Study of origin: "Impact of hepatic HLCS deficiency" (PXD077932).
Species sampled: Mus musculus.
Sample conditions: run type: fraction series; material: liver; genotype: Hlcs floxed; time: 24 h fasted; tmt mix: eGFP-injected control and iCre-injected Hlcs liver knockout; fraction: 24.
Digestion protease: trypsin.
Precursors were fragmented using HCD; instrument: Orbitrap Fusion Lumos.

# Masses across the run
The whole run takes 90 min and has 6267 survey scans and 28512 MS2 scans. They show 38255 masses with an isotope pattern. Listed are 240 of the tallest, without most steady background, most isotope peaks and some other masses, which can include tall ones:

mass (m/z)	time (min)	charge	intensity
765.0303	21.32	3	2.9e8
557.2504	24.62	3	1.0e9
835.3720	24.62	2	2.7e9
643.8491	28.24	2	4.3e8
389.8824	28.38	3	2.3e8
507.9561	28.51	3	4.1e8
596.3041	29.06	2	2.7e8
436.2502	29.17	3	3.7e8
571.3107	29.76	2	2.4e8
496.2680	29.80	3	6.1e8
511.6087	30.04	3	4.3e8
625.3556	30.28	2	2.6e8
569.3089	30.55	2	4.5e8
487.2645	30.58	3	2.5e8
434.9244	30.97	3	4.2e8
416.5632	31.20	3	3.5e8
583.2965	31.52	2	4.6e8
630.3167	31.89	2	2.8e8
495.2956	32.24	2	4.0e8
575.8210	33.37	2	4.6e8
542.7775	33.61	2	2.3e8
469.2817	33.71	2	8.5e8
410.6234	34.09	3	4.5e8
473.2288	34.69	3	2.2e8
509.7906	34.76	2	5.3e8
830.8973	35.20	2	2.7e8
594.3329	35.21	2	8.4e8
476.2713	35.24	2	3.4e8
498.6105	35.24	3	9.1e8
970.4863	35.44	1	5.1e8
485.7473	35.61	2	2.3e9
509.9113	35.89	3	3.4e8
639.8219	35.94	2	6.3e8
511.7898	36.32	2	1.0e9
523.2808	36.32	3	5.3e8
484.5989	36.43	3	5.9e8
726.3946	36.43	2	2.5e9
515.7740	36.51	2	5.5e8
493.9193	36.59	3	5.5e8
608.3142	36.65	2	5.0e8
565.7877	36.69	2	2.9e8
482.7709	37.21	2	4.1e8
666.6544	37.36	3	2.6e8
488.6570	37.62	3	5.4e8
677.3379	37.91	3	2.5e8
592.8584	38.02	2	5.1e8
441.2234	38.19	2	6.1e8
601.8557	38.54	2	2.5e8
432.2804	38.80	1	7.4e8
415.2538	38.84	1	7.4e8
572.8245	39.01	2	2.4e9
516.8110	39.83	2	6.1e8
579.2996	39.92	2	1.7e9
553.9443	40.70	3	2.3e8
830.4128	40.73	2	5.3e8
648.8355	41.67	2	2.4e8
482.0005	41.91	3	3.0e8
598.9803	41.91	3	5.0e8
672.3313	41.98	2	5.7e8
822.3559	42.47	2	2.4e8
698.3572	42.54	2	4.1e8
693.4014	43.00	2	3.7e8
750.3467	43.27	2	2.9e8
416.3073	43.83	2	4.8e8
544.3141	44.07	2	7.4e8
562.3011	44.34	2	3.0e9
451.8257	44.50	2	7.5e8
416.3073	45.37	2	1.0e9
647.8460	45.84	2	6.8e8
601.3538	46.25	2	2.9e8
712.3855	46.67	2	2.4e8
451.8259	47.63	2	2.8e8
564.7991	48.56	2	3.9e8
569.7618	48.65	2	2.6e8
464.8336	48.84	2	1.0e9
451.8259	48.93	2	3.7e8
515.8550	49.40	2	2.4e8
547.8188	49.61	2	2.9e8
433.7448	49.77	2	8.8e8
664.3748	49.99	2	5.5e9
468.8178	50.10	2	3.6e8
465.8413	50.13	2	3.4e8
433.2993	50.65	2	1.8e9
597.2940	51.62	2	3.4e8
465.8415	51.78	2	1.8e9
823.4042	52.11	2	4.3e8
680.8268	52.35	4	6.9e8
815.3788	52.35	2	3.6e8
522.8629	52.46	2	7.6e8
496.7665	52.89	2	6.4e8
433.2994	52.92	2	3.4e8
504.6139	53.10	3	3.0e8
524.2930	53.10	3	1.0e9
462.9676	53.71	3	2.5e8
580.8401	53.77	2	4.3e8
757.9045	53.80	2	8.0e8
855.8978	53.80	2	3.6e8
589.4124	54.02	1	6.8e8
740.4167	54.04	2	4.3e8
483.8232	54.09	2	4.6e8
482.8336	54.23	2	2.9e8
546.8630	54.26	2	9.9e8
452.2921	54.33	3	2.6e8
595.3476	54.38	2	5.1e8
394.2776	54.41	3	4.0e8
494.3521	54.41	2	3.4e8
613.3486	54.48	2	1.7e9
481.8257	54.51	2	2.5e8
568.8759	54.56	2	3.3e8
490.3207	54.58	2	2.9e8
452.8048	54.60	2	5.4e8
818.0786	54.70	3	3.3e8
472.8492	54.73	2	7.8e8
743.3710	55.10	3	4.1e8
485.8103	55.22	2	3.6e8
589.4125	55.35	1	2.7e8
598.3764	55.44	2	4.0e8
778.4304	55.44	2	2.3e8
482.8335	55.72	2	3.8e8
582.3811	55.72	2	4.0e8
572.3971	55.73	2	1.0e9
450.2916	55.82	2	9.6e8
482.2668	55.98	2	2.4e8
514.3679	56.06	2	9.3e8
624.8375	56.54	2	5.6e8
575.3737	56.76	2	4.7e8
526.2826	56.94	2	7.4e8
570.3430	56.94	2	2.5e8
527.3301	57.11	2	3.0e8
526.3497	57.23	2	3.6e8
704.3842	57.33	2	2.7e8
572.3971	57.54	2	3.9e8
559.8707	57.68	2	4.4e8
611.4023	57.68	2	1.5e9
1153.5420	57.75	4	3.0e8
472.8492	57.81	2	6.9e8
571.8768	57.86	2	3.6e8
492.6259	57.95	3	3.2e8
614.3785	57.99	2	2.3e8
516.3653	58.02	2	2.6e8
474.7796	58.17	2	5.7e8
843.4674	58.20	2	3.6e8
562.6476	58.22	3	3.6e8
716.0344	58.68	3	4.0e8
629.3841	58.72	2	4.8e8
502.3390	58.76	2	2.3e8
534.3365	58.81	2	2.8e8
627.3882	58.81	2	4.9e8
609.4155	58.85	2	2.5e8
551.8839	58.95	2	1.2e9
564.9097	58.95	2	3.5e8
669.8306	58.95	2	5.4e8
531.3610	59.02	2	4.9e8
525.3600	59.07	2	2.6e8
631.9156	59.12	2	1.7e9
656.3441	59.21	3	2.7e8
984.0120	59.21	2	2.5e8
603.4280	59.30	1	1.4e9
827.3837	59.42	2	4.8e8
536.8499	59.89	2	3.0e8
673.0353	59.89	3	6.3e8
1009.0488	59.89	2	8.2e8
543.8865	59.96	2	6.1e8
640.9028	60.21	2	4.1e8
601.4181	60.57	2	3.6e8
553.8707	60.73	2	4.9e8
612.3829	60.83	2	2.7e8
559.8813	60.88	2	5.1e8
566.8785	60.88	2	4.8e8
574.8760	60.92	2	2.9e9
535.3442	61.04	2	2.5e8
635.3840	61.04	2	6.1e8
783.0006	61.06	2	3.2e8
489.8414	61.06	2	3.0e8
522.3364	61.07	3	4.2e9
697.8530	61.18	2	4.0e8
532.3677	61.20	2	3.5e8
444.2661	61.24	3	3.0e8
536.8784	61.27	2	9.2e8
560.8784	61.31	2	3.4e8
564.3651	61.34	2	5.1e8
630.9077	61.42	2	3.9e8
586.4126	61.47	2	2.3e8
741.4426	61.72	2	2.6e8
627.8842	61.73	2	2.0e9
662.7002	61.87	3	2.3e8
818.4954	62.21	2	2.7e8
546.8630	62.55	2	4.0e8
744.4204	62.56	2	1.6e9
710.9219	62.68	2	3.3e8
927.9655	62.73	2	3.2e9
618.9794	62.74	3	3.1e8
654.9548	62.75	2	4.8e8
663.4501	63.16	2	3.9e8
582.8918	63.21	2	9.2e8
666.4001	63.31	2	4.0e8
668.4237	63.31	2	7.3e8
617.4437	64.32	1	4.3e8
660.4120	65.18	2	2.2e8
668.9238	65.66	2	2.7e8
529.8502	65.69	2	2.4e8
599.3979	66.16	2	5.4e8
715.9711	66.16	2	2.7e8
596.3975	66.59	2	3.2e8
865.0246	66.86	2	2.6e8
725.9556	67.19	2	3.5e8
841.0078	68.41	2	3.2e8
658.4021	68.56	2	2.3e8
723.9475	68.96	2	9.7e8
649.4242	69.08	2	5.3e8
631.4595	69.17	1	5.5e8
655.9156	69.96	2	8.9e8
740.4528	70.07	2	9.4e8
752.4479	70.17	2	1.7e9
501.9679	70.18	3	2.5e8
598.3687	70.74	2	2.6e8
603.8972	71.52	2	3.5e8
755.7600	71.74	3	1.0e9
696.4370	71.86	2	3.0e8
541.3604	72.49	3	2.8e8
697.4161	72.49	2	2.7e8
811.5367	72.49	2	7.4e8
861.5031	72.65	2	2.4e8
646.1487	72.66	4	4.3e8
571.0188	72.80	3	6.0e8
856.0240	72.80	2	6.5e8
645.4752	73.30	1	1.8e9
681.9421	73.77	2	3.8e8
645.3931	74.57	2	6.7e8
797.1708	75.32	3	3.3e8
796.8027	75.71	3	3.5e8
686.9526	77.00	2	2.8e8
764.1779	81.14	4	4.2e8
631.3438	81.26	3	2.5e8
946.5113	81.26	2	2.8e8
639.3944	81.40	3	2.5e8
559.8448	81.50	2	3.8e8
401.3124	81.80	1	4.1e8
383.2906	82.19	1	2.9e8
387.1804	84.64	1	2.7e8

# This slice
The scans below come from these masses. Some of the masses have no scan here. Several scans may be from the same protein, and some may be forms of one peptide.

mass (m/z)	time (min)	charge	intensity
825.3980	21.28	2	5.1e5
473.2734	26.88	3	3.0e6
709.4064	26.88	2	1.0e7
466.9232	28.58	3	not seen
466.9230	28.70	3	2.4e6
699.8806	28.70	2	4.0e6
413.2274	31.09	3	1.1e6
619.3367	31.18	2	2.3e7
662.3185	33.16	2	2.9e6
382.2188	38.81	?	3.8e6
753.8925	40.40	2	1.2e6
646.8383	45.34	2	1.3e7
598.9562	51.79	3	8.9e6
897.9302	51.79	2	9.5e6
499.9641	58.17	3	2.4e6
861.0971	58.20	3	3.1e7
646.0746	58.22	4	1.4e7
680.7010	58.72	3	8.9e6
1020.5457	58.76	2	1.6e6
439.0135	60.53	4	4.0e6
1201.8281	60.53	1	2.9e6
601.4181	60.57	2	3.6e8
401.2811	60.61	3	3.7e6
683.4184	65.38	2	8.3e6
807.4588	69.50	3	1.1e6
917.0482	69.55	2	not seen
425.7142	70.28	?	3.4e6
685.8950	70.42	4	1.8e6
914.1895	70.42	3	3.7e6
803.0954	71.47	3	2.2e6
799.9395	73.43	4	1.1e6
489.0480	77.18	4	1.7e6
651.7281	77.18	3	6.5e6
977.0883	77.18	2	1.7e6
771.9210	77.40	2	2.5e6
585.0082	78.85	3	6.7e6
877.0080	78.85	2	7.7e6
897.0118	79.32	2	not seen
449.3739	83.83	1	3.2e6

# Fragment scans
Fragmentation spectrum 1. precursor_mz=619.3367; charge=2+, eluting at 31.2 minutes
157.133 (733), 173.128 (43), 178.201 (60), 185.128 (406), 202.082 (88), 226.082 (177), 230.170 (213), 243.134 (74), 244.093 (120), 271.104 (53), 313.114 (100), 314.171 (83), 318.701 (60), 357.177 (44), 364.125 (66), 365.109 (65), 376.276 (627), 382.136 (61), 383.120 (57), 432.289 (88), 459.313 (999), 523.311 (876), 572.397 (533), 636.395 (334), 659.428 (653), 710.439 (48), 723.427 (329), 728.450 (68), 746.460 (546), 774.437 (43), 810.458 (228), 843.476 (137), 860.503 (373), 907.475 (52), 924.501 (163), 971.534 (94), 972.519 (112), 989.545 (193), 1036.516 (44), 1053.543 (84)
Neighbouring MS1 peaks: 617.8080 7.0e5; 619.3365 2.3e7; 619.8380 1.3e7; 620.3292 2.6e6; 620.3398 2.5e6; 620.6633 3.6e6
Peaks accounted for: y1 at 376.276, y2 at 523.311, y3 at 636.395, y4 at 723.427, y5 at 810.458, y6 at 924.501, y7 at 1053.543, b2 at 185.128, b3 at 314.171, y2-CH4SO at 459.313, y3-CH4SO at 572.397, y4-CH4SO at 659.428, y5-CH4SO at 746.460, y6-CH4SO at 860.503, y6-NH3 at 907.475, y7-CH4SO at 989.545, y7-NH3 at 1036.516, a2 at 157.133, internal NS at 202.082, internal EN-H2O at 226.082, internal LE at 243.134, internal EN at 244.093, internal LEN at 357.177, cleaved tag at 230.170
Peptide candidates:
#1 ALENSSIM[Oxidation]K[TMT6plex] | 99%

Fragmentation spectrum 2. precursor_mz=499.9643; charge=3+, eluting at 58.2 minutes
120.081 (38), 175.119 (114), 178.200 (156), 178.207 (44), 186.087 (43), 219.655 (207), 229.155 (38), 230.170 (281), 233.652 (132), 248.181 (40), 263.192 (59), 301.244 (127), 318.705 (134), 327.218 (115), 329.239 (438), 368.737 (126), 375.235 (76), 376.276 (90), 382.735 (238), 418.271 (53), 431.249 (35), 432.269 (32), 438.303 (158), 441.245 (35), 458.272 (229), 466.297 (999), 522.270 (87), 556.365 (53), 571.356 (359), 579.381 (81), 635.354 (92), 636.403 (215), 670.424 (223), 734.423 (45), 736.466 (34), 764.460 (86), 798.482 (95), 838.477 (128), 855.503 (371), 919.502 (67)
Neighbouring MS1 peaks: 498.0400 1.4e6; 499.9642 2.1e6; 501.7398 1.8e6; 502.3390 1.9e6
Peaks accounted for: y1 at 175.119, y3 at 375.235, y4 at 522.270, y5 at 635.354, y6 at 734.423, y8 at 919.502, b1 at 329.239, b2 at 466.297, b2++ at 233.652, b3 at 579.381, b4 at 636.403, b4++ at 318.705, b5 at 764.460, b5++ at 382.735, b6++ at 432.269, y4-CH4SO at 458.272, y5-CH4SO at 571.356, y6-CH4SO at 670.424, y7-CH4SO at 798.482, y8-CH4SO at 855.503, a1 at 301.244, a2 at 438.303, a5 at 736.466, internal GQ at 186.087, cleaved tag at 230.170
Peptide candidates:
#1 [TMT6plex]-VHIGQVIM[Oxidation]SIR | 99%

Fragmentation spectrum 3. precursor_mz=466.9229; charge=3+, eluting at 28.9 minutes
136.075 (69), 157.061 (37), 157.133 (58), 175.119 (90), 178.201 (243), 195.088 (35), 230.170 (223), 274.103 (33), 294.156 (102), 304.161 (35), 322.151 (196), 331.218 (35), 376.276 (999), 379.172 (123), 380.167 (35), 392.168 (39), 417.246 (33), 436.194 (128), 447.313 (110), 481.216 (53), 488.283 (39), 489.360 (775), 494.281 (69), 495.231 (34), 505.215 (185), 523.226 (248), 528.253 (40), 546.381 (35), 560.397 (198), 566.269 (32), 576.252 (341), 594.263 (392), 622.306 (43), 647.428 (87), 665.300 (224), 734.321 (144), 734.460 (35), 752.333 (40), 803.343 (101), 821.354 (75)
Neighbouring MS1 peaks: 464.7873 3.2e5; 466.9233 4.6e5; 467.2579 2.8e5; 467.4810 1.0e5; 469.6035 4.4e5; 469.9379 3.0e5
Peaks accounted for: y1 at 376.276, y2 at 489.360, y3 at 560.397, y4 at 647.428, y5 at 734.460, b3 at 322.151, b4 at 379.172, b5 at 436.194, b6 at 523.226, b7 at 594.263, b8 at 665.300, b9 at 752.333, b6-H2O at 505.215, b7-H2O at 576.252, b9-H2O at 734.321, b10-H2O at 821.354, a3 at 294.156, a6 at 495.231, a7 at 566.269, internal HG at 195.088, cleaved tag at 230.170
Peptide candidates:
#1 [Acetyl]-AAHGGSAASSALK[TMT6plex] | 99%

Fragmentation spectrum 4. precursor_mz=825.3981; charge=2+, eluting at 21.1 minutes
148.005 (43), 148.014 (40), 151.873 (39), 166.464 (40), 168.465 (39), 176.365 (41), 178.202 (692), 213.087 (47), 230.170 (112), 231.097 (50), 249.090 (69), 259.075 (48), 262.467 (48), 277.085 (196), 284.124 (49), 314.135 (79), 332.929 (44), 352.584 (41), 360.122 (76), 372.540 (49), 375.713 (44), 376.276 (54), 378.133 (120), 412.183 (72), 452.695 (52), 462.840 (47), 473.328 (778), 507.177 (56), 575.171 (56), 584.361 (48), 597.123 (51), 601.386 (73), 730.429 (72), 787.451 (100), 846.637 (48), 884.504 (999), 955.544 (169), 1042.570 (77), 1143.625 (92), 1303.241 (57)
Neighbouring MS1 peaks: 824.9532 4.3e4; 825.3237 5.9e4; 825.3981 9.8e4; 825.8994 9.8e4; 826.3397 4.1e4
Peaks accounted for: y1 at 376.276, y2 at 473.328, y3 at 601.386, y4 at 730.429, y5 at 787.451, y6 at 884.504, y7 at 955.544, y8 at 1042.570, y9 at 1143.625, b2 at 277.085, b3 at 378.133, b4 at 507.177, y3-NH3 at 584.361, b2-CH4SO at 213.087, b2-H2O at 259.075, b3-CH4SO at 314.135, b3-H2O at 360.122, a2 at 249.090, internal ET at 231.097, internal PGE at 284.124, internal PGEQ at 412.183, cleaved tag at 230.170
Peptide candidates:
#1 M[Oxidation]ETETSAPGEQPK[TMT6plex] | 99%

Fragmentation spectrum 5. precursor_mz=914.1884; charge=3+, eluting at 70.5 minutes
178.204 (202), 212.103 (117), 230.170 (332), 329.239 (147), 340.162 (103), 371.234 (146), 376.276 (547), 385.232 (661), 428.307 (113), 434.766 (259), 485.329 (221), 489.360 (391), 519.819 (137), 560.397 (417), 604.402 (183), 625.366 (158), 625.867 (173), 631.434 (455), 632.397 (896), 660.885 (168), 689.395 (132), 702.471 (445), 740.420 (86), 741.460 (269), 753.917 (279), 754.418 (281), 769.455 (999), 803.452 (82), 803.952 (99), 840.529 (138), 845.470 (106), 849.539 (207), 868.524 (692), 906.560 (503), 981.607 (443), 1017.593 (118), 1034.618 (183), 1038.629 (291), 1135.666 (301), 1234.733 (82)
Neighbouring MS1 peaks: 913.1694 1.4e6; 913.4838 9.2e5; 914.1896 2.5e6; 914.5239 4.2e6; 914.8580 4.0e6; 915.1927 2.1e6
Peaks accounted for: y1 at 376.276, y2 at 489.360, y3 at 560.397, y4 at 631.434, y5 at 702.471, y6 at 849.539, y7 at 906.560, y8 at 1034.618, y10 at 1234.733, b1 at 329.239, b2 at 428.307, b3 at 485.329, b4 at 632.397, b5 at 769.455, b5++ at 385.232, b6 at 868.524, b6++ at 434.766, b7 at 981.607, b8 at 1038.629, b8++ at 519.819, b10++ at 625.366, b11++ at 660.885, b12++ at 689.395, b13++ at 753.917, b14++ at 803.452, y8-NH3 at 1017.593, a4 at 604.402, a5 at 741.460, a6 at 840.529, internal PN at 212.103, internal GPNA at 340.162, cleaved tag at 230.170, b10++ M+1 at 625.867, b13++ M+1 at 754.418, b14++ M+1 at 803.952
Peptide candidates:
#1 [TMT6plex]-VVGFHVLGPNAGEVTQGFAAALK[TMT6plex] | 99%

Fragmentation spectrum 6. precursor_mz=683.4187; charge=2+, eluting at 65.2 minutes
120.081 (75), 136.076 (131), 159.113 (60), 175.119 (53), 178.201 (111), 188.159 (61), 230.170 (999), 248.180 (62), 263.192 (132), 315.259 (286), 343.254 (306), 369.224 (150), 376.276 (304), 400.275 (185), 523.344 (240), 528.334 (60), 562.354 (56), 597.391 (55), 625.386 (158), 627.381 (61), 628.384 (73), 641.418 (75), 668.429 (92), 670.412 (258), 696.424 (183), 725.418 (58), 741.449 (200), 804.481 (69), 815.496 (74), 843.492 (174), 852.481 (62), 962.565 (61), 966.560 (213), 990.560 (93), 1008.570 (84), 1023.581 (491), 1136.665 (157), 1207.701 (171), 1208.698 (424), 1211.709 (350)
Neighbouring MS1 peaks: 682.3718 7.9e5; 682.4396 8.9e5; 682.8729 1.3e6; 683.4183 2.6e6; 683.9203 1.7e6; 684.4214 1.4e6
Peaks accounted for: y1 at 376.276, y2 at 523.344, y3 at 670.412, y4 at 741.449, y6 at 966.560, y7 at 1023.581, b1 at 343.254, b2 at 400.275, b4 at 625.386, b5 at 696.424, b6 at 843.492, b7 at 990.560, y5-NH3 at 852.481, a1 at 315.259, a4 at 597.391, a5 at 668.429, a6 at 815.496, a7 at 962.565, imm. F at 120.081, cleaved tag at 230.170
Peptide candidates:
#1 [TMT6plex]-LGPQAFFK[TMT6plex] | 99%

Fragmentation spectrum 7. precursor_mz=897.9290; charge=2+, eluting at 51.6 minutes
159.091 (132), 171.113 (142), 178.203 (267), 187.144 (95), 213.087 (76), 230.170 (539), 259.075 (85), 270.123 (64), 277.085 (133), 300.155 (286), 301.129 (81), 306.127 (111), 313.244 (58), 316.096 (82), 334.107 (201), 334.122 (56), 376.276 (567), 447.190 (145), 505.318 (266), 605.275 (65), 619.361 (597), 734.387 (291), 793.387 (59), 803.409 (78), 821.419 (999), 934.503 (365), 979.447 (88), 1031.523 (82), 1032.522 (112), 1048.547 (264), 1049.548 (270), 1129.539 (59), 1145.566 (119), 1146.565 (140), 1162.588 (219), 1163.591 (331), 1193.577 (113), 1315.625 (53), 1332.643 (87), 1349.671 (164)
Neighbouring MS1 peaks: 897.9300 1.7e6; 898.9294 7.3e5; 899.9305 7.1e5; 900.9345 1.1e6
Peaks accounted for: y1 at 376.276, y2 at 505.318, y3 at 619.361, y4 at 734.387, y5 at 821.419, y6 at 934.503, y7 at 1048.547, y8 at 1162.588, b2 at 171.113, b3 at 300.155, b4 at 447.190, y5-H2O at 803.409, y7-NH3 at 1031.523, y8-NH3 at 1145.566, internal EM[Oxidation]-H2O at 259.075, internal EM[Oxidation] at 277.085, internal WN at 301.129, internal M[Oxidation]W-CO at 306.127, internal GEM[Oxidation]-H2O at 316.096, internal GEM[Oxidation] at 334.107, internal M[Oxidation]W at 334.122, imm. W at 159.091, cleaved tag at 230.170, y7 M+1 at 1049.548, y8-NH3 M+1 at 1146.565
Peptide candidates:
#1 LGEM[Oxidation]WNNLSDNEK[TMT6plex] | 99%

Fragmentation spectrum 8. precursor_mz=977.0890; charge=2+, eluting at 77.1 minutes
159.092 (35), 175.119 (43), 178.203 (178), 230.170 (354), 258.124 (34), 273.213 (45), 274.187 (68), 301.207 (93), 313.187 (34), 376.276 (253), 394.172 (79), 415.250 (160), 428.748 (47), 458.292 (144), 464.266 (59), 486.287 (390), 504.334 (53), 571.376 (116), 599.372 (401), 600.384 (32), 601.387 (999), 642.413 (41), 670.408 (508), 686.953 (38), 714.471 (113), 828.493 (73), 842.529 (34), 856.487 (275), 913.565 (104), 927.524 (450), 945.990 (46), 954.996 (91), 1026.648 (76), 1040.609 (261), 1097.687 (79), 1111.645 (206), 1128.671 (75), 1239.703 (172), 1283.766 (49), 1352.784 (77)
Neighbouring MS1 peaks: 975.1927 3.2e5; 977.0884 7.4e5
Peaks accounted for: y1 at 376.276, y2 at 504.334, y3 at 601.387, y4 at 714.471, y5 at 842.529, y6 at 913.565, y7 at 1026.648, y8 at 1097.687, y9 at 1283.766, b1 at 301.207, b2 at 415.250, b3 at 486.287, b4 at 599.372, b5 at 670.408, b6 at 856.487, b7 at 927.524, b8 at 1040.609, b9 at 1111.645, b10 at 1239.703, b11 at 1352.784, a1 at 273.213, a3 at 458.292, a4 at 571.376, a5 at 642.413, a6 at 828.493, internal AW at 258.124, internal LAQ at 313.187, imm. W at 159.092, cleaved tag at 230.170
Peptide candidates:
#1 [TMT6plex]-ANAIAWALAQIPQK[TMT6plex] | 99%

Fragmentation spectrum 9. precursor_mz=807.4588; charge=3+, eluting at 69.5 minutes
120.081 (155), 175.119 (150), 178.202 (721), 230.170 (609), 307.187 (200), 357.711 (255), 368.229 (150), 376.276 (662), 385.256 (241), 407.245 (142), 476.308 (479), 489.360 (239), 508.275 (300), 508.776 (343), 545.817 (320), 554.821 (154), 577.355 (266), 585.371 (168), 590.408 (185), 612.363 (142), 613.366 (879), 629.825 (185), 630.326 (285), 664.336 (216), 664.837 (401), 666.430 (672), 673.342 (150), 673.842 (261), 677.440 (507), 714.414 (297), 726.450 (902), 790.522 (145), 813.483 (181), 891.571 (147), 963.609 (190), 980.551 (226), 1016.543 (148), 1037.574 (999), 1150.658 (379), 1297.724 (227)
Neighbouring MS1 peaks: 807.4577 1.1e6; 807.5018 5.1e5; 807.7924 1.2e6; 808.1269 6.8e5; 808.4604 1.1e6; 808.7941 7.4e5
Peaks accounted for: y1 at 376.276, y2 at 489.360, y3 at 590.408, y4 at 677.440, y5 at 790.522, y6 at 891.571, b2 at 476.308, b3 at 577.355, b4 at 714.414, b4++ at 357.711, b5 at 813.483, b5++ at 407.245, b7++ at 508.275, b9++ at 629.825, b10++ at 673.342, b10-H2O++ at 664.336, imm. F at 120.081, cleaved tag at 230.170, b7++ M+1 at 508.776, b9++ M+1 at 630.326
Peptide candidates:
#1 [TMT6plex]-FVTHVSDWGSLATISTIK[TMT6plex] | 99%

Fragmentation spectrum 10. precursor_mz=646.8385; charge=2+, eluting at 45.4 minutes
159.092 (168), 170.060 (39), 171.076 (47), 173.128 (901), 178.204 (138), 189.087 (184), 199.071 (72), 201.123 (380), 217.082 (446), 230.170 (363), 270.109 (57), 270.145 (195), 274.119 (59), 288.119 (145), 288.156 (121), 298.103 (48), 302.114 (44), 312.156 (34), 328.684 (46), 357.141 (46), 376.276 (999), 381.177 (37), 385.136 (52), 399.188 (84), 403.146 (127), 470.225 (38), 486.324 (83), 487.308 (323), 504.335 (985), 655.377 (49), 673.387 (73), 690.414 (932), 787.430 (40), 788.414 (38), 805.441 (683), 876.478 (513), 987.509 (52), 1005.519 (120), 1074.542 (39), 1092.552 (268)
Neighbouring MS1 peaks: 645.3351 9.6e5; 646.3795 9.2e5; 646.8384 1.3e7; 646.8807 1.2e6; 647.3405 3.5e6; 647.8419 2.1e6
Peaks accounted for: y1 at 376.276, y2 at 504.335, y3 at 690.414, y4 at 805.441, y5 at 876.478, y6 at 1005.519, y7 at 1092.552, b2 at 201.123, b3 at 288.156, y2-H2O at 486.324, y2-NH3 at 487.308, y3-NH3 at 673.387, y4-H2O at 787.430, y4-NH3 at 788.414, y6-H2O at 987.509, y7-H2O at 1074.542, b3-H2O at 270.145, b4-H2O at 399.188, b5-H2O at 470.225, a2 at 173.128, internal SE-CO at 189.087, internal SE-H2O at 199.071, internal SE at 217.082, internal SEA-H2O at 270.109, internal DW-CO at 274.119, internal SEA at 288.119, internal DW at 302.114, internal SEAD at 403.146, imm. W at 159.092, cleaved tag at 230.170
Peptide candidates:
#1 SLSEADWQK[TMT6plex] | 99%

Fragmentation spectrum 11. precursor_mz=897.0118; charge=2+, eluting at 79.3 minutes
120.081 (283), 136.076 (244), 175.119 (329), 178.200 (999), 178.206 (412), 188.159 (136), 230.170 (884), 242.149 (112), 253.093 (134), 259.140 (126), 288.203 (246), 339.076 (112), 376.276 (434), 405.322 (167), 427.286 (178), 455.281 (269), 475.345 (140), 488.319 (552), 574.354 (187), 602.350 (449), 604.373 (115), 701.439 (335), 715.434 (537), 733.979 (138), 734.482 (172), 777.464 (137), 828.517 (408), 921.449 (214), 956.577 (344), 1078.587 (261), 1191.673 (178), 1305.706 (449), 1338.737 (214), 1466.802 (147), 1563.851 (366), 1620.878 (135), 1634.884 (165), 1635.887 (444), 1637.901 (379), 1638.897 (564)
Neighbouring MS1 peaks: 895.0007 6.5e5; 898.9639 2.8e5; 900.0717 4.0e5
Peaks accounted for: y1 at 175.119, y4 at 488.319, y9 at 1078.587, y10 at 1191.673, y11 at 1338.737, y12 at 1466.802, b2 at 455.281, b3 at 602.350, b4 at 715.434, b5 at 828.517, b6 at 956.577, b9 at 1305.706, y2-NH3 at 259.140, a2 at 427.286, a3 at 574.354, internal LQ at 242.149, imm. F at 120.081, cleaved tag at 230.170
Peptide candidates:
#1 [TMT6plex]-PQFLLQFSDVLTR | 99%

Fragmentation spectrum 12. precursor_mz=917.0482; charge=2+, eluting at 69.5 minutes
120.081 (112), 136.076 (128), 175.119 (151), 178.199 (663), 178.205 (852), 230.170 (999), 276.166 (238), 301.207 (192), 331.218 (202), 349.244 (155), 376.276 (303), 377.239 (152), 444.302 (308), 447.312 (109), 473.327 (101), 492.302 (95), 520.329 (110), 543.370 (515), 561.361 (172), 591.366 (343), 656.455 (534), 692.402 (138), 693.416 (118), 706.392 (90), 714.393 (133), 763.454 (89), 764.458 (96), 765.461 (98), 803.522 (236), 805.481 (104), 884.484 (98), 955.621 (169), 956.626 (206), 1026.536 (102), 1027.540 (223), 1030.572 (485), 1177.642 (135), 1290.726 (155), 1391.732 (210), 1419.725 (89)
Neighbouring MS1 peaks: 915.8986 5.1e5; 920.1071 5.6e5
Peaks accounted for: y1 at 376.276, y3 at 520.329, y4 at 591.366, y5 at 706.392, y8 at 1030.572, y9 at 1177.642, y10 at 1290.726, b1 at 331.218, b2 at 444.302, b3 at 543.370, b4 at 656.455, b5 at 803.522, imm. F at 120.081, cleaved tag at 230.170
Peptide candidates:
#1 [TMT6plex]-TLVLFPNIDAGSK[TMT6plex] | 99%

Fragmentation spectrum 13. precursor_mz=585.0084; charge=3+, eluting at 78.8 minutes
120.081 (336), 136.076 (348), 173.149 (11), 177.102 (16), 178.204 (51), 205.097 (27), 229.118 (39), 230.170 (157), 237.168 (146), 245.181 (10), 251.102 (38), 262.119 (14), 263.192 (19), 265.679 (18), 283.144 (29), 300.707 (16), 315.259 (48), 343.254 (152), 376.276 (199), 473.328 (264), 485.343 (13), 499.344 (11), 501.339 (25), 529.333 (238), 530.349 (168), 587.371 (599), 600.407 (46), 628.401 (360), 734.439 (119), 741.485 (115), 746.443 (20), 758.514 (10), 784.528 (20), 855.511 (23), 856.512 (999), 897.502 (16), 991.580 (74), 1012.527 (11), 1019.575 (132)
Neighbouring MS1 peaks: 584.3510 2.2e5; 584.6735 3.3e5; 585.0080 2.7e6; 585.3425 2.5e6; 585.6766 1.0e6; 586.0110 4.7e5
Peaks accounted for: y1 at 376.276, y2 at 473.328, y2++ at 237.168, y3 at 530.349, y3++ at 265.679, y4 at 587.371, y5 at 734.439, y6 at 897.502, y7 at 1012.527, b1 at 343.254, b2 at 529.333, b3 at 628.401, b4 at 741.485, b5 at 856.512, b6 at 1019.575, a1 at 315.259, a2 at 501.339, a3 at 600.407, a6 at 991.580, internal FG-CO at 177.102, internal FG at 205.097, internal LD at 229.118, internal FGG at 262.119, imm. F at 120.081, imm. Y at 136.076, cleaved tag at 230.170
Peptide candidates:
#1 [TMT6plex]-IWVLDYFGGPK[TMT6plex] | 99%

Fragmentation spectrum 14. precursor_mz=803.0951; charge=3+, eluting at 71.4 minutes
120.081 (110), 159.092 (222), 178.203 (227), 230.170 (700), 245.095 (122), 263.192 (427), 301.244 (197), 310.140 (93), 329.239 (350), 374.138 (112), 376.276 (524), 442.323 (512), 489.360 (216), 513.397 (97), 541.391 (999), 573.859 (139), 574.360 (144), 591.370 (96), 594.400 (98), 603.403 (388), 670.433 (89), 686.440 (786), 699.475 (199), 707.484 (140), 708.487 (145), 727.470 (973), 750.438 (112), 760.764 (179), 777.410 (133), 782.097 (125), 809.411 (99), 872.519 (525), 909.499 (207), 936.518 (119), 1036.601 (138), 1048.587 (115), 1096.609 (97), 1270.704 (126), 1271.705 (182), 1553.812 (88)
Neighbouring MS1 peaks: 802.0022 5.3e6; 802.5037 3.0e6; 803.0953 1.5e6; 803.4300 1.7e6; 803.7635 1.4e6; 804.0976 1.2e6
Peaks accounted for: y1 at 376.276, y2 at 489.360, y3 at 603.403, y4 at 750.438, y5 at 936.518, b1 at 329.239, b2 at 442.323, b3 at 541.391, b4 at 727.470, y4-CH4SO at 686.440, y5-CH4SO at 872.519, y7-CH4SO at 1096.609, b7-CH4SO at 1036.601, b9-CH4SO at 1270.704, a1 at 301.244, a3 at 513.397, a4 at 699.475, internal PM[Oxidation] at 245.095, internal PM[Oxidation]E at 374.138, imm. F at 120.081, imm. W at 159.092, cleaved tag at 230.170, b9-CH4SO M+1 at 1271.705
Peptide candidates:
#1 [TMT6plex]-VLVWPM[Oxidation]EFSHWM[Oxidation]NIK[TMT6plex] | 99%

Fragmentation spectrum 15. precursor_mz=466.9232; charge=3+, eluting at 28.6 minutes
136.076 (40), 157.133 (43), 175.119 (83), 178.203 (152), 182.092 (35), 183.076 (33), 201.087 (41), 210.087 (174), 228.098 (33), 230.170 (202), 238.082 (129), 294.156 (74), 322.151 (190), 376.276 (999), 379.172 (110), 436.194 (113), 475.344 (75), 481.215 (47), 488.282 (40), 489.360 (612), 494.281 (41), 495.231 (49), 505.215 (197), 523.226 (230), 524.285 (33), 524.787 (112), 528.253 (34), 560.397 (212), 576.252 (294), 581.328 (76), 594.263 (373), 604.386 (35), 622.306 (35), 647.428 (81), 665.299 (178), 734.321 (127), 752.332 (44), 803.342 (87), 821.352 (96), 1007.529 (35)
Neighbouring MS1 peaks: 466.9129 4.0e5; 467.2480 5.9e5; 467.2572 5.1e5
The same precursor as scan 3 and at about the same time. Shared peaks include scan 3's b6, b7, b8, b9, y1, y2, y3 and y4.
Peaks accounted for: y1 at 376.276, y2 at 489.360, y3 at 560.397, y4 at 647.428, b3 at 322.151, b4 at 379.172, b5 at 436.194, b6 at 523.226, b7 at 594.263, b8 at 665.299, b9 at 752.332, b6-H2O at 505.215, b7-H2O at 576.252, b9-H2O at 734.321, b10-H2O at 821.352, a3 at 294.156, a6 at 495.231, cleaved tag at 230.170
Peptide candidates:
#1 [Acetyl]-AAHGGSAASSALK[TMT6plex] | 99%

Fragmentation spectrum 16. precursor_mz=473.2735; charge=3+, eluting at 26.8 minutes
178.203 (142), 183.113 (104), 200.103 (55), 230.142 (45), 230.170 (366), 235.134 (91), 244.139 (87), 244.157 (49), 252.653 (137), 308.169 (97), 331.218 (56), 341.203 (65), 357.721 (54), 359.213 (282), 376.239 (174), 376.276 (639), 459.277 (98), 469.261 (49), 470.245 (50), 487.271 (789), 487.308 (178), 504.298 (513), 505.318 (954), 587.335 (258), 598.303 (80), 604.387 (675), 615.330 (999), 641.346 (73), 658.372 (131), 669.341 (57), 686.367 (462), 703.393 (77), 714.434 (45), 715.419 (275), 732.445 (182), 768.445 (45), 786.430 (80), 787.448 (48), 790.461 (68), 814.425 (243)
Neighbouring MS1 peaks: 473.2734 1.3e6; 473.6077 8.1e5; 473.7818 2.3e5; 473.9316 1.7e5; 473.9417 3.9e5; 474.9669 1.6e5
Peaks accounted for: y1 at 376.276, y2 at 505.318, y3 at 604.387, y4 at 732.445, b1 at 359.213, b2 at 487.271, b3 at 615.330, b4 at 686.367, b5 at 814.425, y2-H2O at 487.308, y2-H2O++ at 244.157, y4-H2O at 714.434, y4-NH3 at 715.419, y4-H2O++ at 357.721, b2-H2O at 469.261, b2-NH3 at 470.245, b3-NH3 at 598.303, b4-NH3 at 669.341, a1 at 331.218, a2 at 459.277, a3 at 587.335, a4 at 658.372, a5 at 786.430, internal QA at 200.103, cleaved tag at 230.170
Peptide candidates:
#1 [TMT6plex]-EQQAQVEK[TMT6plex] | 99%

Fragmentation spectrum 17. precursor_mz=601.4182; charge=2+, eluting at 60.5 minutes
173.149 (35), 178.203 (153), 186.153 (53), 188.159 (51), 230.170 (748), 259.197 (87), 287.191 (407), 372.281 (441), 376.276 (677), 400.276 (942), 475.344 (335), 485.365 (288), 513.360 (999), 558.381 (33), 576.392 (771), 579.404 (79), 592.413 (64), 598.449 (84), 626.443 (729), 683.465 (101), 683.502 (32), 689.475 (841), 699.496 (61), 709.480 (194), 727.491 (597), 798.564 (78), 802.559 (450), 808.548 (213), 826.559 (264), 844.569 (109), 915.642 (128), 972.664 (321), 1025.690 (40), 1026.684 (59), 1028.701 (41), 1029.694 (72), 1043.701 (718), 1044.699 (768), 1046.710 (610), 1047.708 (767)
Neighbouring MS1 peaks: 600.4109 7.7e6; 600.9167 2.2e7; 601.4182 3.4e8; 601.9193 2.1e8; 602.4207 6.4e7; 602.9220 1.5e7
Peaks accounted for: y1 at 376.276, y2 at 475.344, y3 at 576.392, y4 at 689.475, y5 at 802.559, y6 at 915.642, b1 at 287.191, b2 at 400.276, b3 at 513.360, b4 at 626.443, b5 at 727.491, b6 at 826.559, y3-H2O at 558.381, b5-H2O at 709.480, b6-H2O at 808.548, a1 at 259.197, a2 at 372.281, a3 at 485.365, a4 at 598.449, a5 at 699.496, a6 at 798.564, p-H2O++ at 592.413, cleaved tag at 230.170
Peptide candidates:
#1 [TMT6plex]-GLILTVK[TMT6plex] | 99%

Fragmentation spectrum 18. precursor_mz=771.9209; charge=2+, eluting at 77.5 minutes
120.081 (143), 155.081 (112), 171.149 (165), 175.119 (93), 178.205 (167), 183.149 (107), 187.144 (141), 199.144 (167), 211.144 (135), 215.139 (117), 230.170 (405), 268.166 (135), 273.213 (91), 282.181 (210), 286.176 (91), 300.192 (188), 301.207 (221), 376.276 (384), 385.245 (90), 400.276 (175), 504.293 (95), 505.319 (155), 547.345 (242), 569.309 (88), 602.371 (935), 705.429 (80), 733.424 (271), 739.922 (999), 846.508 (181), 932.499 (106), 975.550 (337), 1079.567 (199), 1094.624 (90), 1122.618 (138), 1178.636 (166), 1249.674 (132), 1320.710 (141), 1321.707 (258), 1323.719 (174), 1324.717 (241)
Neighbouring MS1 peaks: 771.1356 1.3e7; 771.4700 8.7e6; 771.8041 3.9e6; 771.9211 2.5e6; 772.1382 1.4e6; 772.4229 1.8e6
Peaks accounted for: y1 at 175.119, b1 at 301.207, b2 at 400.276, b3 at 547.345, b4 at 733.424, b5 at 846.508, b6 at 975.550, b7 at 1122.618, y4-CH4SO at 504.293, y7-CH4SO at 932.499, y8-CH4SO at 1079.567, y9-CH4SO at 1178.636, a1 at 273.213, a4 at 705.429, a7 at 1094.624, p-CH4SO++ at 739.922, imm. F at 120.081, cleaved tag at 230.170
Peptide candidates:
#1 [TMT6plex]-AVFWIEFVM[Oxidation]R | 90%
#2 [TMT6plex]-AVFWIEYVMR | 10%

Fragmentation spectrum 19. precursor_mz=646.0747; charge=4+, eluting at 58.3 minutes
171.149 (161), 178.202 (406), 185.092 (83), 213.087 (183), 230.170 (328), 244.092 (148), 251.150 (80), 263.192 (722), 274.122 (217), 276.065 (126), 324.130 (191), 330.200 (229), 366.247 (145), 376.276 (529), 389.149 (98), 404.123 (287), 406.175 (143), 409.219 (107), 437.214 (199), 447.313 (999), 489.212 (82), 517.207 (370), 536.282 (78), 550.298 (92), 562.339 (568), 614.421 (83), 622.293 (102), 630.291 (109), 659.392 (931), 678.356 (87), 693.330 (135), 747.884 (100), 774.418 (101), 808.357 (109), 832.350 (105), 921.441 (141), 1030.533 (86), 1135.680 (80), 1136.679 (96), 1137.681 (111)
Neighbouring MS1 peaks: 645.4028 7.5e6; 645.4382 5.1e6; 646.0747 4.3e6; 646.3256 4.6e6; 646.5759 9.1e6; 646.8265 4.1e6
Peaks accounted for: y1 at 376.276, y2 at 447.313, y3 at 562.339, y4 at 659.392, y4++ at 330.200, y5 at 774.418, y7 at 1030.533, b2 at 274.122, b3 at 389.149, b4 at 517.207, b5 at 630.291, b7 at 832.350, a4 at 489.212, internal DP-CO at 185.092, internal DP at 213.087, internal DQ at 244.092, internal HL at 251.150, internal C[Carbamidomethyl]D at 276.065, internal DAH at 324.130, internal C[Carbamidomethyl]DQ at 404.123, internal LDAH at 437.214, cleaved tag at 230.170
Peptide candidates:
#1 IC[Carbamidomethyl]DQISDAVLDAHLQQDPDAK[TMT6plex] | 99%

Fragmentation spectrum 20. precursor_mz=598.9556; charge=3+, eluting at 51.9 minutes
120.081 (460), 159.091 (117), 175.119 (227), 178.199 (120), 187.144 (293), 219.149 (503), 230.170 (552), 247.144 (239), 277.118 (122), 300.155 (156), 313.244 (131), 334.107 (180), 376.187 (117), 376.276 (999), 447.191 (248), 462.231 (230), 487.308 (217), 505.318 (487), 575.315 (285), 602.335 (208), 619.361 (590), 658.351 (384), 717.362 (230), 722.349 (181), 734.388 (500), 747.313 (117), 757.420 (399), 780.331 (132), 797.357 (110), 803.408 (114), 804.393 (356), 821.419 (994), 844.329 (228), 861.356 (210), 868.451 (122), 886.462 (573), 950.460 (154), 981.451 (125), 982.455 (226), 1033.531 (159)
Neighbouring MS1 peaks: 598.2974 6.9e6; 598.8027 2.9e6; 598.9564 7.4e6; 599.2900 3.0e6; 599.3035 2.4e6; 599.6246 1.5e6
Same neutral mass as scan 7, at another charge and at about the same time. Recurring here: that scan's b3, b4, y1, y2, y3, y4 and y5.
Peaks accounted for: y1 at 376.276, y2 at 505.318, y3 at 619.361, y4 at 734.388, y5 at 821.419, b3 at 300.155, b4 at 447.191, b6 at 747.313, b7 at 861.356, y2-H2O at 487.308, y3-NH3 at 602.335, y4-NH3 at 717.362, y5-H2O at 803.408, y5-NH3 at 804.393, b7-CH4SO at 797.357, b7-NH3 at 844.329, internal GEM[Oxidation] at 334.107, imm. W at 159.091, cleaved tag at 230.170
Peptide candidates:
#1 LGEM[Oxidation]WNNLSDNEK[TMT6plex] | 98%

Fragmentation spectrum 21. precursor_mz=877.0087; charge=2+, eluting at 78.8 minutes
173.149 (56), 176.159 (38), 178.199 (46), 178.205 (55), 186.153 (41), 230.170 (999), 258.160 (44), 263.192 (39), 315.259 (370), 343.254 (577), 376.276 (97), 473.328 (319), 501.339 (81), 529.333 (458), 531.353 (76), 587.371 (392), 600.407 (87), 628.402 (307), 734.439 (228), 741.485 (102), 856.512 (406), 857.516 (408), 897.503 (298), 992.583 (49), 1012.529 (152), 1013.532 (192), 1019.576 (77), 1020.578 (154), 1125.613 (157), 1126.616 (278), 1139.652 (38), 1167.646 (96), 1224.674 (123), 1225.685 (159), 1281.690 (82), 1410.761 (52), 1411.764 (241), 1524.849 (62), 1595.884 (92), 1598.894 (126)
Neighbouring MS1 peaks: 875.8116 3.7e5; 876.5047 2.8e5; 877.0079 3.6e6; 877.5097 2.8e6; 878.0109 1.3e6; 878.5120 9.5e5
Same neutral mass as scan 13, at another charge and at about the same time. Recurring here: scan 13's b5, b6, y1, y2, y4, y5, y6 and y7.
Peaks accounted for: y1 at 376.276, y2 at 473.328, y4 at 587.371, y5 at 734.439, y6 at 897.503, y7 at 1012.529, y8 at 1125.613, y9 at 1224.674, y10 at 1410.761, b1 at 343.254, b2 at 529.333, b3 at 628.402, b4 at 741.485, b5 at 856.512, b6 at 1019.576, a1 at 315.259, a2 at 501.339, a3 at 600.407, cleaved tag at 230.170, b5 M+1 at 857.516, y7 M+1 at 1013.532, y9 M+1 at 1225.685
Peptide candidates:
#1 [TMT6plex]-IWVLDYFGGPK[TMT6plex] | 99%

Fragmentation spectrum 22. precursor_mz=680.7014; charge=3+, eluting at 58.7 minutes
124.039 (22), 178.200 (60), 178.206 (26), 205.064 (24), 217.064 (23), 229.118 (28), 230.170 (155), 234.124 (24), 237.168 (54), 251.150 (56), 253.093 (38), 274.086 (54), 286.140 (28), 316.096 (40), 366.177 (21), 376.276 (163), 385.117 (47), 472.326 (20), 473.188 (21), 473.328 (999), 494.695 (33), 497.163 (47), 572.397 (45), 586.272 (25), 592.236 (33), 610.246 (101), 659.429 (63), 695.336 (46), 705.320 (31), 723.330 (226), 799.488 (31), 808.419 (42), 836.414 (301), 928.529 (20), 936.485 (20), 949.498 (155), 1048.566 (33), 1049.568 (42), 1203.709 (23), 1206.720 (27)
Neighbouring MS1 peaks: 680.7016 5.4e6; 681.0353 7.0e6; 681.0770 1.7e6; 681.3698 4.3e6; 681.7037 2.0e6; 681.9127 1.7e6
Peaks accounted for: y1 at 376.276, y2 at 473.328, y2++ at 237.168, y3 at 572.397, y4 at 659.429, b2 at 251.150, b3 at 366.177, b5 at 610.246, b6 at 723.330, b7 at 836.414, b8 at 949.498, b9 at 1048.566, y6-CH4SO at 799.488, y7-CH4SO at 928.529, b5-H2O at 592.236, b6-H2O at 705.320, a6 at 695.336, a7 at 808.419, internal GM[Oxidation] at 205.064, internal DL at 229.118, internal HD at 253.093, internal VEG at 286.140, internal DEDL at 473.188, internal HDED at 497.163, cleaved tag at 230.170, b9 M+1 at 1049.568
Peptide candidates:
#1 LHDEDLLLVEGM[Oxidation]SVPK[TMT6plex] | 99%

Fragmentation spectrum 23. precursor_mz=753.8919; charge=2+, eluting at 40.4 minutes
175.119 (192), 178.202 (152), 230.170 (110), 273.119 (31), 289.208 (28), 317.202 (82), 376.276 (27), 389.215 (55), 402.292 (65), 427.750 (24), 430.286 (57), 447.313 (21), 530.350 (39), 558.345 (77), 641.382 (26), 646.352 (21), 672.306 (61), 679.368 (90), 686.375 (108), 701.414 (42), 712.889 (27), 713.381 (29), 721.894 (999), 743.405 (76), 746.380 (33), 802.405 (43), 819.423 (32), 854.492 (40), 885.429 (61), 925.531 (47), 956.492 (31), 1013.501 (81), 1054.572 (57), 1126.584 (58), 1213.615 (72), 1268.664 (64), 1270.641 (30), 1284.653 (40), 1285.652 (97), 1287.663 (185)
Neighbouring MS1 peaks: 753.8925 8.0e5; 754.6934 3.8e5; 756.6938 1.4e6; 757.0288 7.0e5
Peaks accounted for: y1 at 175.119, y3 at 389.215, y7 at 802.405, b1 at 317.202, b2 at 430.286, b3 at 558.345, b5 at 819.423, y2-NH3 at 273.119, y9-CH4SO at 1013.501, y10-CH4SO at 1126.584, b4-CH4SO at 641.382, b6-CH4SO at 854.492, b7-CH4SO at 925.531, b8-CH4SO at 1054.572, b10-CH4SO at 1268.664, a1 at 289.208, a2 at 402.292, a3 at 530.350, p-CH4SO++ at 721.894, cleaved tag at 230.170
Peptide candidates:
#1 [TMT6plex]-SIQM[Oxidation]NVAEVDR | 99%

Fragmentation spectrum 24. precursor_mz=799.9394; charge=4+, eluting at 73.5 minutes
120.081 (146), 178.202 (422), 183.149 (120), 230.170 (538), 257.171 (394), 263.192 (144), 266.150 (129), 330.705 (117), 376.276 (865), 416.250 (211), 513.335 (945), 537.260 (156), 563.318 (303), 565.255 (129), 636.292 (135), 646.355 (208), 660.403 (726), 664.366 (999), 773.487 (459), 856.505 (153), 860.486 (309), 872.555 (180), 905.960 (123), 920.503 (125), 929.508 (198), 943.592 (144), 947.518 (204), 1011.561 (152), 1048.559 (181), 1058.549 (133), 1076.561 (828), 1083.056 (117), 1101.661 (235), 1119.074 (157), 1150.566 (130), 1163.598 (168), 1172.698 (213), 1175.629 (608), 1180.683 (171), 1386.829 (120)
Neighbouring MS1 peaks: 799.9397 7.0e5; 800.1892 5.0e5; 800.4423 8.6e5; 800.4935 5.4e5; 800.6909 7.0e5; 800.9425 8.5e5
Peaks accounted for: y1 at 376.276, y2 at 513.335, y2++ at 257.171, y3 at 660.403, y3++ at 330.705, y4 at 773.487, y5 at 872.555, y6 at 943.592, y8 at 1101.661, y9 at 1172.698, y11 at 1386.829, y17++ at 1011.561, b1 at 416.250, b2 at 563.318, b3 at 664.366, b5 at 860.486, b6 at 947.518, b7 at 1076.561, b8 at 1175.629, b14++ at 905.960, b3-H2O at 646.355, b6-H2O at 929.508, b7-H2O at 1058.549, b18-H2O++ at 1083.056, internal PLC[Carbamidomethyl]GH at 565.255, internal PLC[Carbamidomethyl]GHA at 636.292, imm. F at 120.081, cleaved tag at 230.170
Peptide candidates:
#1 [TMT6plex]-WFTPVSEVPLC[Carbamidomethyl]GHATLASAAVLFHK[TMT6plex] | 99%

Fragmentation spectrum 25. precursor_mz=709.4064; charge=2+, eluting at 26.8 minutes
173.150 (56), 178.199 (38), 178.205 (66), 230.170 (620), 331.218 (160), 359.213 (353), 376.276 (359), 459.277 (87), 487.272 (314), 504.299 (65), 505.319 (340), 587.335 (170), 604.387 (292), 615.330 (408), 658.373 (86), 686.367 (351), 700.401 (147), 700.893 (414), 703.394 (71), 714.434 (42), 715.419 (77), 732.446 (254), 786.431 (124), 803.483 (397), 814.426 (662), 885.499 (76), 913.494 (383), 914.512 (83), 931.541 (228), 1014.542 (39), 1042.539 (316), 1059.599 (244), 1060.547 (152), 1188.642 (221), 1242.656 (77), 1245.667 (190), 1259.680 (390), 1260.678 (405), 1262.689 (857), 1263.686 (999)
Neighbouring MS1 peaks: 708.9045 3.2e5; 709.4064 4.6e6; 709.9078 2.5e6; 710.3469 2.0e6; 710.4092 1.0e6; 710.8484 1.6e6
The same neutral mass as scan 16, in a different charge state and at about the same time. Recurring here: scan 16's b2, b3, b4, b5, y1, y2, y3 and y4.
Peaks accounted for: y1 at 376.276, y2 at 505.319, y3 at 604.387, y4 at 732.446, y5 at 803.483, y6 at 931.541, y7 at 1059.599, b1 at 359.213, b2 at 487.272, b3 at 615.330, b4 at 686.367, b5 at 814.426, b6 at 913.494, b7 at 1042.539, y4-H2O at 714.434, y4-NH3 at 715.419, y6-NH3 at 914.512, a1 at 331.218, a2 at 459.277, a3 at 587.335, a4 at 658.373, a5 at 786.431, a6 at 885.499, a7 at 1014.542, p-H2O++ at 700.401, p-NH3++ at 700.893, cleaved tag at 230.170
Peptide candidates:
#1 [TMT6plex]-EQQAQVEK[TMT6plex] | 99%

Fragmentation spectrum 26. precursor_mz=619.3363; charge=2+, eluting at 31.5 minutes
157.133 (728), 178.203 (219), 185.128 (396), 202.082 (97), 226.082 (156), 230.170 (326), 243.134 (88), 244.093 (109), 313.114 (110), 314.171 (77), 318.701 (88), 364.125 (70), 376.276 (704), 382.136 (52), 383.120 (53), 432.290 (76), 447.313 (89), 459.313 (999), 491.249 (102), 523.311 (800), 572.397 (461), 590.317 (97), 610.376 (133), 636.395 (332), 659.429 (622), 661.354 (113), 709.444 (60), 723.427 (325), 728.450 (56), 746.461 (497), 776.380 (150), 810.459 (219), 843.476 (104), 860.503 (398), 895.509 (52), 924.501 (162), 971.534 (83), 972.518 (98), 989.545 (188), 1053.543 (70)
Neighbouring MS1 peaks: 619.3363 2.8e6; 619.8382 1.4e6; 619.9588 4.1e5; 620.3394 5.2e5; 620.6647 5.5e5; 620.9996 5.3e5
Same precursor as scan 1 and at about the same time. Recurring here: scan 1's b3, y1, y2, y3, y4, y5, y6 and y7.
Peaks accounted for: y1 at 376.276, y2 at 523.311, y3 at 636.395, y4 at 723.427, y5 at 810.459, y6 at 924.501, y7 at 1053.543, b2 at 185.128, b3 at 314.171, y2-CH4SO at 459.313, y3-CH4SO at 572.397, y4-CH4SO at 659.429, y5-CH4SO at 746.461, y6-CH4SO at 860.503, y7-CH4SO at 989.545, a2 at 157.133, cleaved tag at 230.170
Peptide candidates:
#1 ALENSSIM[Oxidation]K[TMT6plex] | 99%

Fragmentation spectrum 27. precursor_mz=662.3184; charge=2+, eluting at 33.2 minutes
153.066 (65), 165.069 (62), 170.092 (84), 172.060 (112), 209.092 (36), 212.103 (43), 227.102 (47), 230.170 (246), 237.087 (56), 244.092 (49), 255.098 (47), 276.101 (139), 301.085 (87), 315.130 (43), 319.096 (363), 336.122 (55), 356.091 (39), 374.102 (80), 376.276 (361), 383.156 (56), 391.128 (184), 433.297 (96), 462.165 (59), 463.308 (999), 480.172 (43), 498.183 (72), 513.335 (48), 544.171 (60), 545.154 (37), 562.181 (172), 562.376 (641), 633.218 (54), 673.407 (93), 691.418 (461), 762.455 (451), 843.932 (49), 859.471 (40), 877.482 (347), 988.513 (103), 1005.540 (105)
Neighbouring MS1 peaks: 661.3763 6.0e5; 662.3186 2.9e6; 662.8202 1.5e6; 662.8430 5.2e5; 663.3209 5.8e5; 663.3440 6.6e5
Peaks accounted for: no assignments
Peptide candidates: unknown

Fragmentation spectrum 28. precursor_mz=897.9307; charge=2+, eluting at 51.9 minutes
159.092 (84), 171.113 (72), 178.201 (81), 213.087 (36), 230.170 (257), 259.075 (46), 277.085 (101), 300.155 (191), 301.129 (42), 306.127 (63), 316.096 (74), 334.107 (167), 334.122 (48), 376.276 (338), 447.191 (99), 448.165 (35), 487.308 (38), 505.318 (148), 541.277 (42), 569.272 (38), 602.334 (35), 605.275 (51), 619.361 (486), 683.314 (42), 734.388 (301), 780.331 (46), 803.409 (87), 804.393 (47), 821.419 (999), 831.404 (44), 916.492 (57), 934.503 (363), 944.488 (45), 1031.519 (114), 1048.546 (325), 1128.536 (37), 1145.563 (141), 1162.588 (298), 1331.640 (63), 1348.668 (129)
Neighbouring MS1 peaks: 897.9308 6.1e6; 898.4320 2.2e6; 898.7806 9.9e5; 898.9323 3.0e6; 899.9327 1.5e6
The same neutral mass as scan 20, in a different charge state and at about the same time. The peaks in common include scan 20's b3, b4, y1, y2, y3, y4 and y5.
Peaks accounted for: y1 at 376.276, y2 at 505.318, y3 at 619.361, y4 at 734.388, y5 at 821.419, y6 at 934.503, y7 at 1048.546, y8 at 1162.588, y9 at 1348.668, b2 at 171.113, b3 at 300.155, b4 at 447.191, y2-H2O at 487.308, y3-NH3 at 602.334, y5-H2O at 803.409, y5-NH3 at 804.393, y6-H2O at 916.492, y7-NH3 at 1031.519, y8-NH3 at 1145.563, y9-NH3 at 1331.640, b5-CH4SO at 569.272, b6-CH4SO at 683.314, internal EM[Oxidation]-H2O at 259.075, internal EM[Oxidation] at 277.085, internal WN at 301.129, internal M[Oxidation]W-CO at 306.127, internal GEM[Oxidation]-H2O at 316.096, internal GEM[Oxidation] at 334.107, internal M[Oxidation]W at 334.122, internal M[Oxidation]WN at 448.165, imm. W at 159.092, cleaved tag at 230.170
Peptide candidates:
#1 LGEM[Oxidation]WNNLSDNEK[TMT6plex] | 99%

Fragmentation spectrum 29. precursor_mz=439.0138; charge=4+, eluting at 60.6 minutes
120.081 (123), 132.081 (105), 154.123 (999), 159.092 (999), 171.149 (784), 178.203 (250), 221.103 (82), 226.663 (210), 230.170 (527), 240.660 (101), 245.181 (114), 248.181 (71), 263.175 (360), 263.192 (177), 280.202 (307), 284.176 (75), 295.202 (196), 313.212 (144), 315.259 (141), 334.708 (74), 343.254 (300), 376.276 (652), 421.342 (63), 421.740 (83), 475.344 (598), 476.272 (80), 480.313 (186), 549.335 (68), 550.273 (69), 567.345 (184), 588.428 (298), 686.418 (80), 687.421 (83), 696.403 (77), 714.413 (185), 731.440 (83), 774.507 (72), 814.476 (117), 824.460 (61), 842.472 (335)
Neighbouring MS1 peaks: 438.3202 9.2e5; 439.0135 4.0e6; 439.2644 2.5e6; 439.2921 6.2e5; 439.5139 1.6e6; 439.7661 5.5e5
Peaks accounted for: y1 at 376.276, y2 at 475.344, y3 at 588.428, y4 at 774.507, b1 at 343.254, b2 at 480.313, b2++ at 240.660, b3 at 567.345, b3++ at 284.176, b4 at 714.413, b5 at 842.472, b5++ at 421.740, b3-H2O at 549.335, b4-H2O at 696.403, b5-H2O at 824.460, a1 at 315.259, a4 at 686.418, a5 at 814.476, imm. F at 120.081, imm. W at 159.092, cleaved tag at 230.170
Peptide candidates:
#1 [TMT6plex]-LHSFQHWLVK[TMT6plex] | 99%

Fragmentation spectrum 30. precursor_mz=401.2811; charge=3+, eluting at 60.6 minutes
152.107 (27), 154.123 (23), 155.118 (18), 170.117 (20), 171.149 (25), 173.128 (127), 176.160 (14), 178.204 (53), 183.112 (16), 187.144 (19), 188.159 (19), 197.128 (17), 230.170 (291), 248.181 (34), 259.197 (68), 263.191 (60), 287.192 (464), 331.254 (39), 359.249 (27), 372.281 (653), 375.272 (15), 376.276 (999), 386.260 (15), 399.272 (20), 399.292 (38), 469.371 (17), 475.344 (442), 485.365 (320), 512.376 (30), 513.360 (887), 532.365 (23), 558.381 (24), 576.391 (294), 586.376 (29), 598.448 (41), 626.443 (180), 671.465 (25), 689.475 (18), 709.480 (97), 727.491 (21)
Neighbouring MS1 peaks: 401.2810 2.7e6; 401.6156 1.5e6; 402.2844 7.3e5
Same neutral mass as scan 17, in a different charge state and at about the same time. Recurring here: that scan's b1, b3, b4, b5, y1, y2, y3 and y4.
Peaks accounted for: y1 at 376.276, y2 at 475.344, y3 at 576.391, y4 at 689.475, b1 at 287.192, b3 at 513.360, b4 at 626.443, b5 at 727.491, y1-NH3 at 359.249, y3-H2O at 558.381, y4-H2O at 671.465, b5-H2O at 709.480, a1 at 259.197, a2 at 372.281, a3 at 485.365, a4 at 598.448, cleaved tag at 230.170
Peptide candidates:
#1 [TMT6plex]-GLILTVK[TMT6plex] | 95%

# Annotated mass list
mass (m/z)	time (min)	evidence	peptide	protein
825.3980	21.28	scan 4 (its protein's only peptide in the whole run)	M[Oxidation]ETETSAPGEQPK[TMT6plex]	Slc4a4 (rests on one peptide)
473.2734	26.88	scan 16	[TMT6plex]-EQQAQVEK[TMT6plex]	Sf3b2
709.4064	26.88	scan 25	[TMT6plex]-EQQAQVEK[TMT6plex]	Sf3b2
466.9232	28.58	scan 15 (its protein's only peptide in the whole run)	[Acetyl]-AAHGGSAASSALK[TMT6plex]	Ubxn7 (rests on one peptide)
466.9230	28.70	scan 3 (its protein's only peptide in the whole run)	[Acetyl]-AAHGGSAASSALK[TMT6plex]	Ubxn7 (rests on one peptide)
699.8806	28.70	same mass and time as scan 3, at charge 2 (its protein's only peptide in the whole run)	[Acetyl]-AAHGGSAASSALK[TMT6plex]	Ubxn7 (rests on one peptide)
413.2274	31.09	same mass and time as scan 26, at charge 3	ALENSSIM[Oxidation]K[TMT6plex]	Prodh
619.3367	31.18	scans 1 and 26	ALENSSIM[Oxidation]K[TMT6plex]	Prodh
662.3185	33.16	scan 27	no label	-
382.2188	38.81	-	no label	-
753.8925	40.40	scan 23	[TMT6plex]-SIQM[Oxidation]NVAEVDR	Rps21
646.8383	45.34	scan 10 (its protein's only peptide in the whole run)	SLSEADWQK[TMT6plex]	Msrb2 (rests on one peptide)
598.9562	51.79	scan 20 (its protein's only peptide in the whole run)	LGEM[Oxidation]WNNLSDNEK[TMT6plex]	Hmgb3 (rests on one peptide)
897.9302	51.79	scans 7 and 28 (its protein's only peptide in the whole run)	LGEM[Oxidation]WNNLSDNEK[TMT6plex]	Hmgb3 (rests on one peptide)
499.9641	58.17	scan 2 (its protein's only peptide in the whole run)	[TMT6plex]-VHIGQVIM[Oxidation]SIR	Rpl10l (or a close relative) (rests on one peptide)
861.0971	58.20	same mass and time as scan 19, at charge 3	IC[Carbamidomethyl]DQISDAVLDAHLQQDPDAK[TMT6plex]	Mat2a
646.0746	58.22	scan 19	IC[Carbamidomethyl]DQISDAVLDAHLQQDPDAK[TMT6plex]	Mat2a
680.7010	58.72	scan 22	LHDEDLLLVEGM[Oxidation]SVPK[TMT6plex]	Gne
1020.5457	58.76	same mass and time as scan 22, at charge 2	LHDEDLLLVEGM[Oxidation]SVPK[TMT6plex]	Gne
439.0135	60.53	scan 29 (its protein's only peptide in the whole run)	[TMT6plex]-LHSFQHWLVK[TMT6plex]	Mtatp6 (rests on one peptide)
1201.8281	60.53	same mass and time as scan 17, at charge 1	[TMT6plex]-GLILTVK[TMT6plex]	Pbld1 (or a close relative)
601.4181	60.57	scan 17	[TMT6plex]-GLILTVK[TMT6plex]	Pbld1 (or a close relative)
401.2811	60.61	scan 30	[TMT6plex]-GLILTVK[TMT6plex]	Pbld1 (or a close relative)
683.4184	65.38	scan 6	[TMT6plex]-LGPQAFFK[TMT6plex]	Slc25a10
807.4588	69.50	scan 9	[TMT6plex]-FVTHVSDWGSLATISTIK[TMT6plex]	Creg1
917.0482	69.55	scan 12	[TMT6plex]-TLVLFPNIDAGSK[TMT6plex]	Gne
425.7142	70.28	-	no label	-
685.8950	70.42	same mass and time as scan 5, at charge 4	[TMT6plex]-VVGFHVLGPNAGEVTQGFAAALK[TMT6plex]	Txnrd1
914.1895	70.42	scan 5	[TMT6plex]-VVGFHVLGPNAGEVTQGFAAALK[TMT6plex]	Txnrd1
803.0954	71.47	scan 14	[TMT6plex]-VLVWPM[Oxidation]EFSHWM[Oxidation]NIK[TMT6plex]	Ugt2b17
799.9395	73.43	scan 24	[TMT6plex]-WFTPVSEVPLC[Carbamidomethyl]GHATLASAAVLFHK[TMT6plex]	Pbld1
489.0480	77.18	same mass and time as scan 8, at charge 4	[TMT6plex]-ANAIAWALAQIPQK[TMT6plex]	Ugt2b17
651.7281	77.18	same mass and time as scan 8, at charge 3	[TMT6plex]-ANAIAWALAQIPQK[TMT6plex]	Ugt2b17
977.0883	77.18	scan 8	[TMT6plex]-ANAIAWALAQIPQK[TMT6plex]	Ugt2b17
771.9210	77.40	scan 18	[TMT6plex]-AVFWIEFVM[Oxidation]R	Ugt2b17 (or a close relative)
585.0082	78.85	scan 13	[TMT6plex]-IWVLDYFGGPK[TMT6plex]	Creg1
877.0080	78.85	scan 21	[TMT6plex]-IWVLDYFGGPK[TMT6plex]	Creg1
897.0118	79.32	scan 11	[TMT6plex]-PQFLLQFSDVLTR	Prodh
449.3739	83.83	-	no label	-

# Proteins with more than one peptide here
- Scans 1, 11 and 26: 2 peptides of Proline dehydrogenase 1, mitochondrial (Prodh, Q9WU79). These scans cover residues 240-252 and 564-572 of its 599 residues.
- Scans 8, 14 and 18: 3 peptides of UDP-glucuronosyltransferase 2B17 (Ugt2b17, P17717). These scans cover residues 26-40, 322-335 and 461-470 of its 530 residues. 1 of the peptides could also come from a close relative.
- Scans 9, 13 and 21: 2 peptides of Protein CREG1 (Creg1, O88668). These scans cover residues 61-78 and 197-207 of its 220 residues.
- Scans 12 and 22: 2 peptides of Bifunctional UDP-N-acetylglucosamine 2-epimerase/N-acetylmannosamine kinase (Gne, Q91WG8). These scans cover residues 247-259 and 603-618 of its 722 residues.
- Scans 17, 24 and 30: 2 peptides of Phenazine biosynthesis-like domain-containing protein 1 (Pbld1, Q9DCG6). These scans cover residues 69-93 and 195-201 of its 288 residues. 1 of the peptides could also come from a close relative.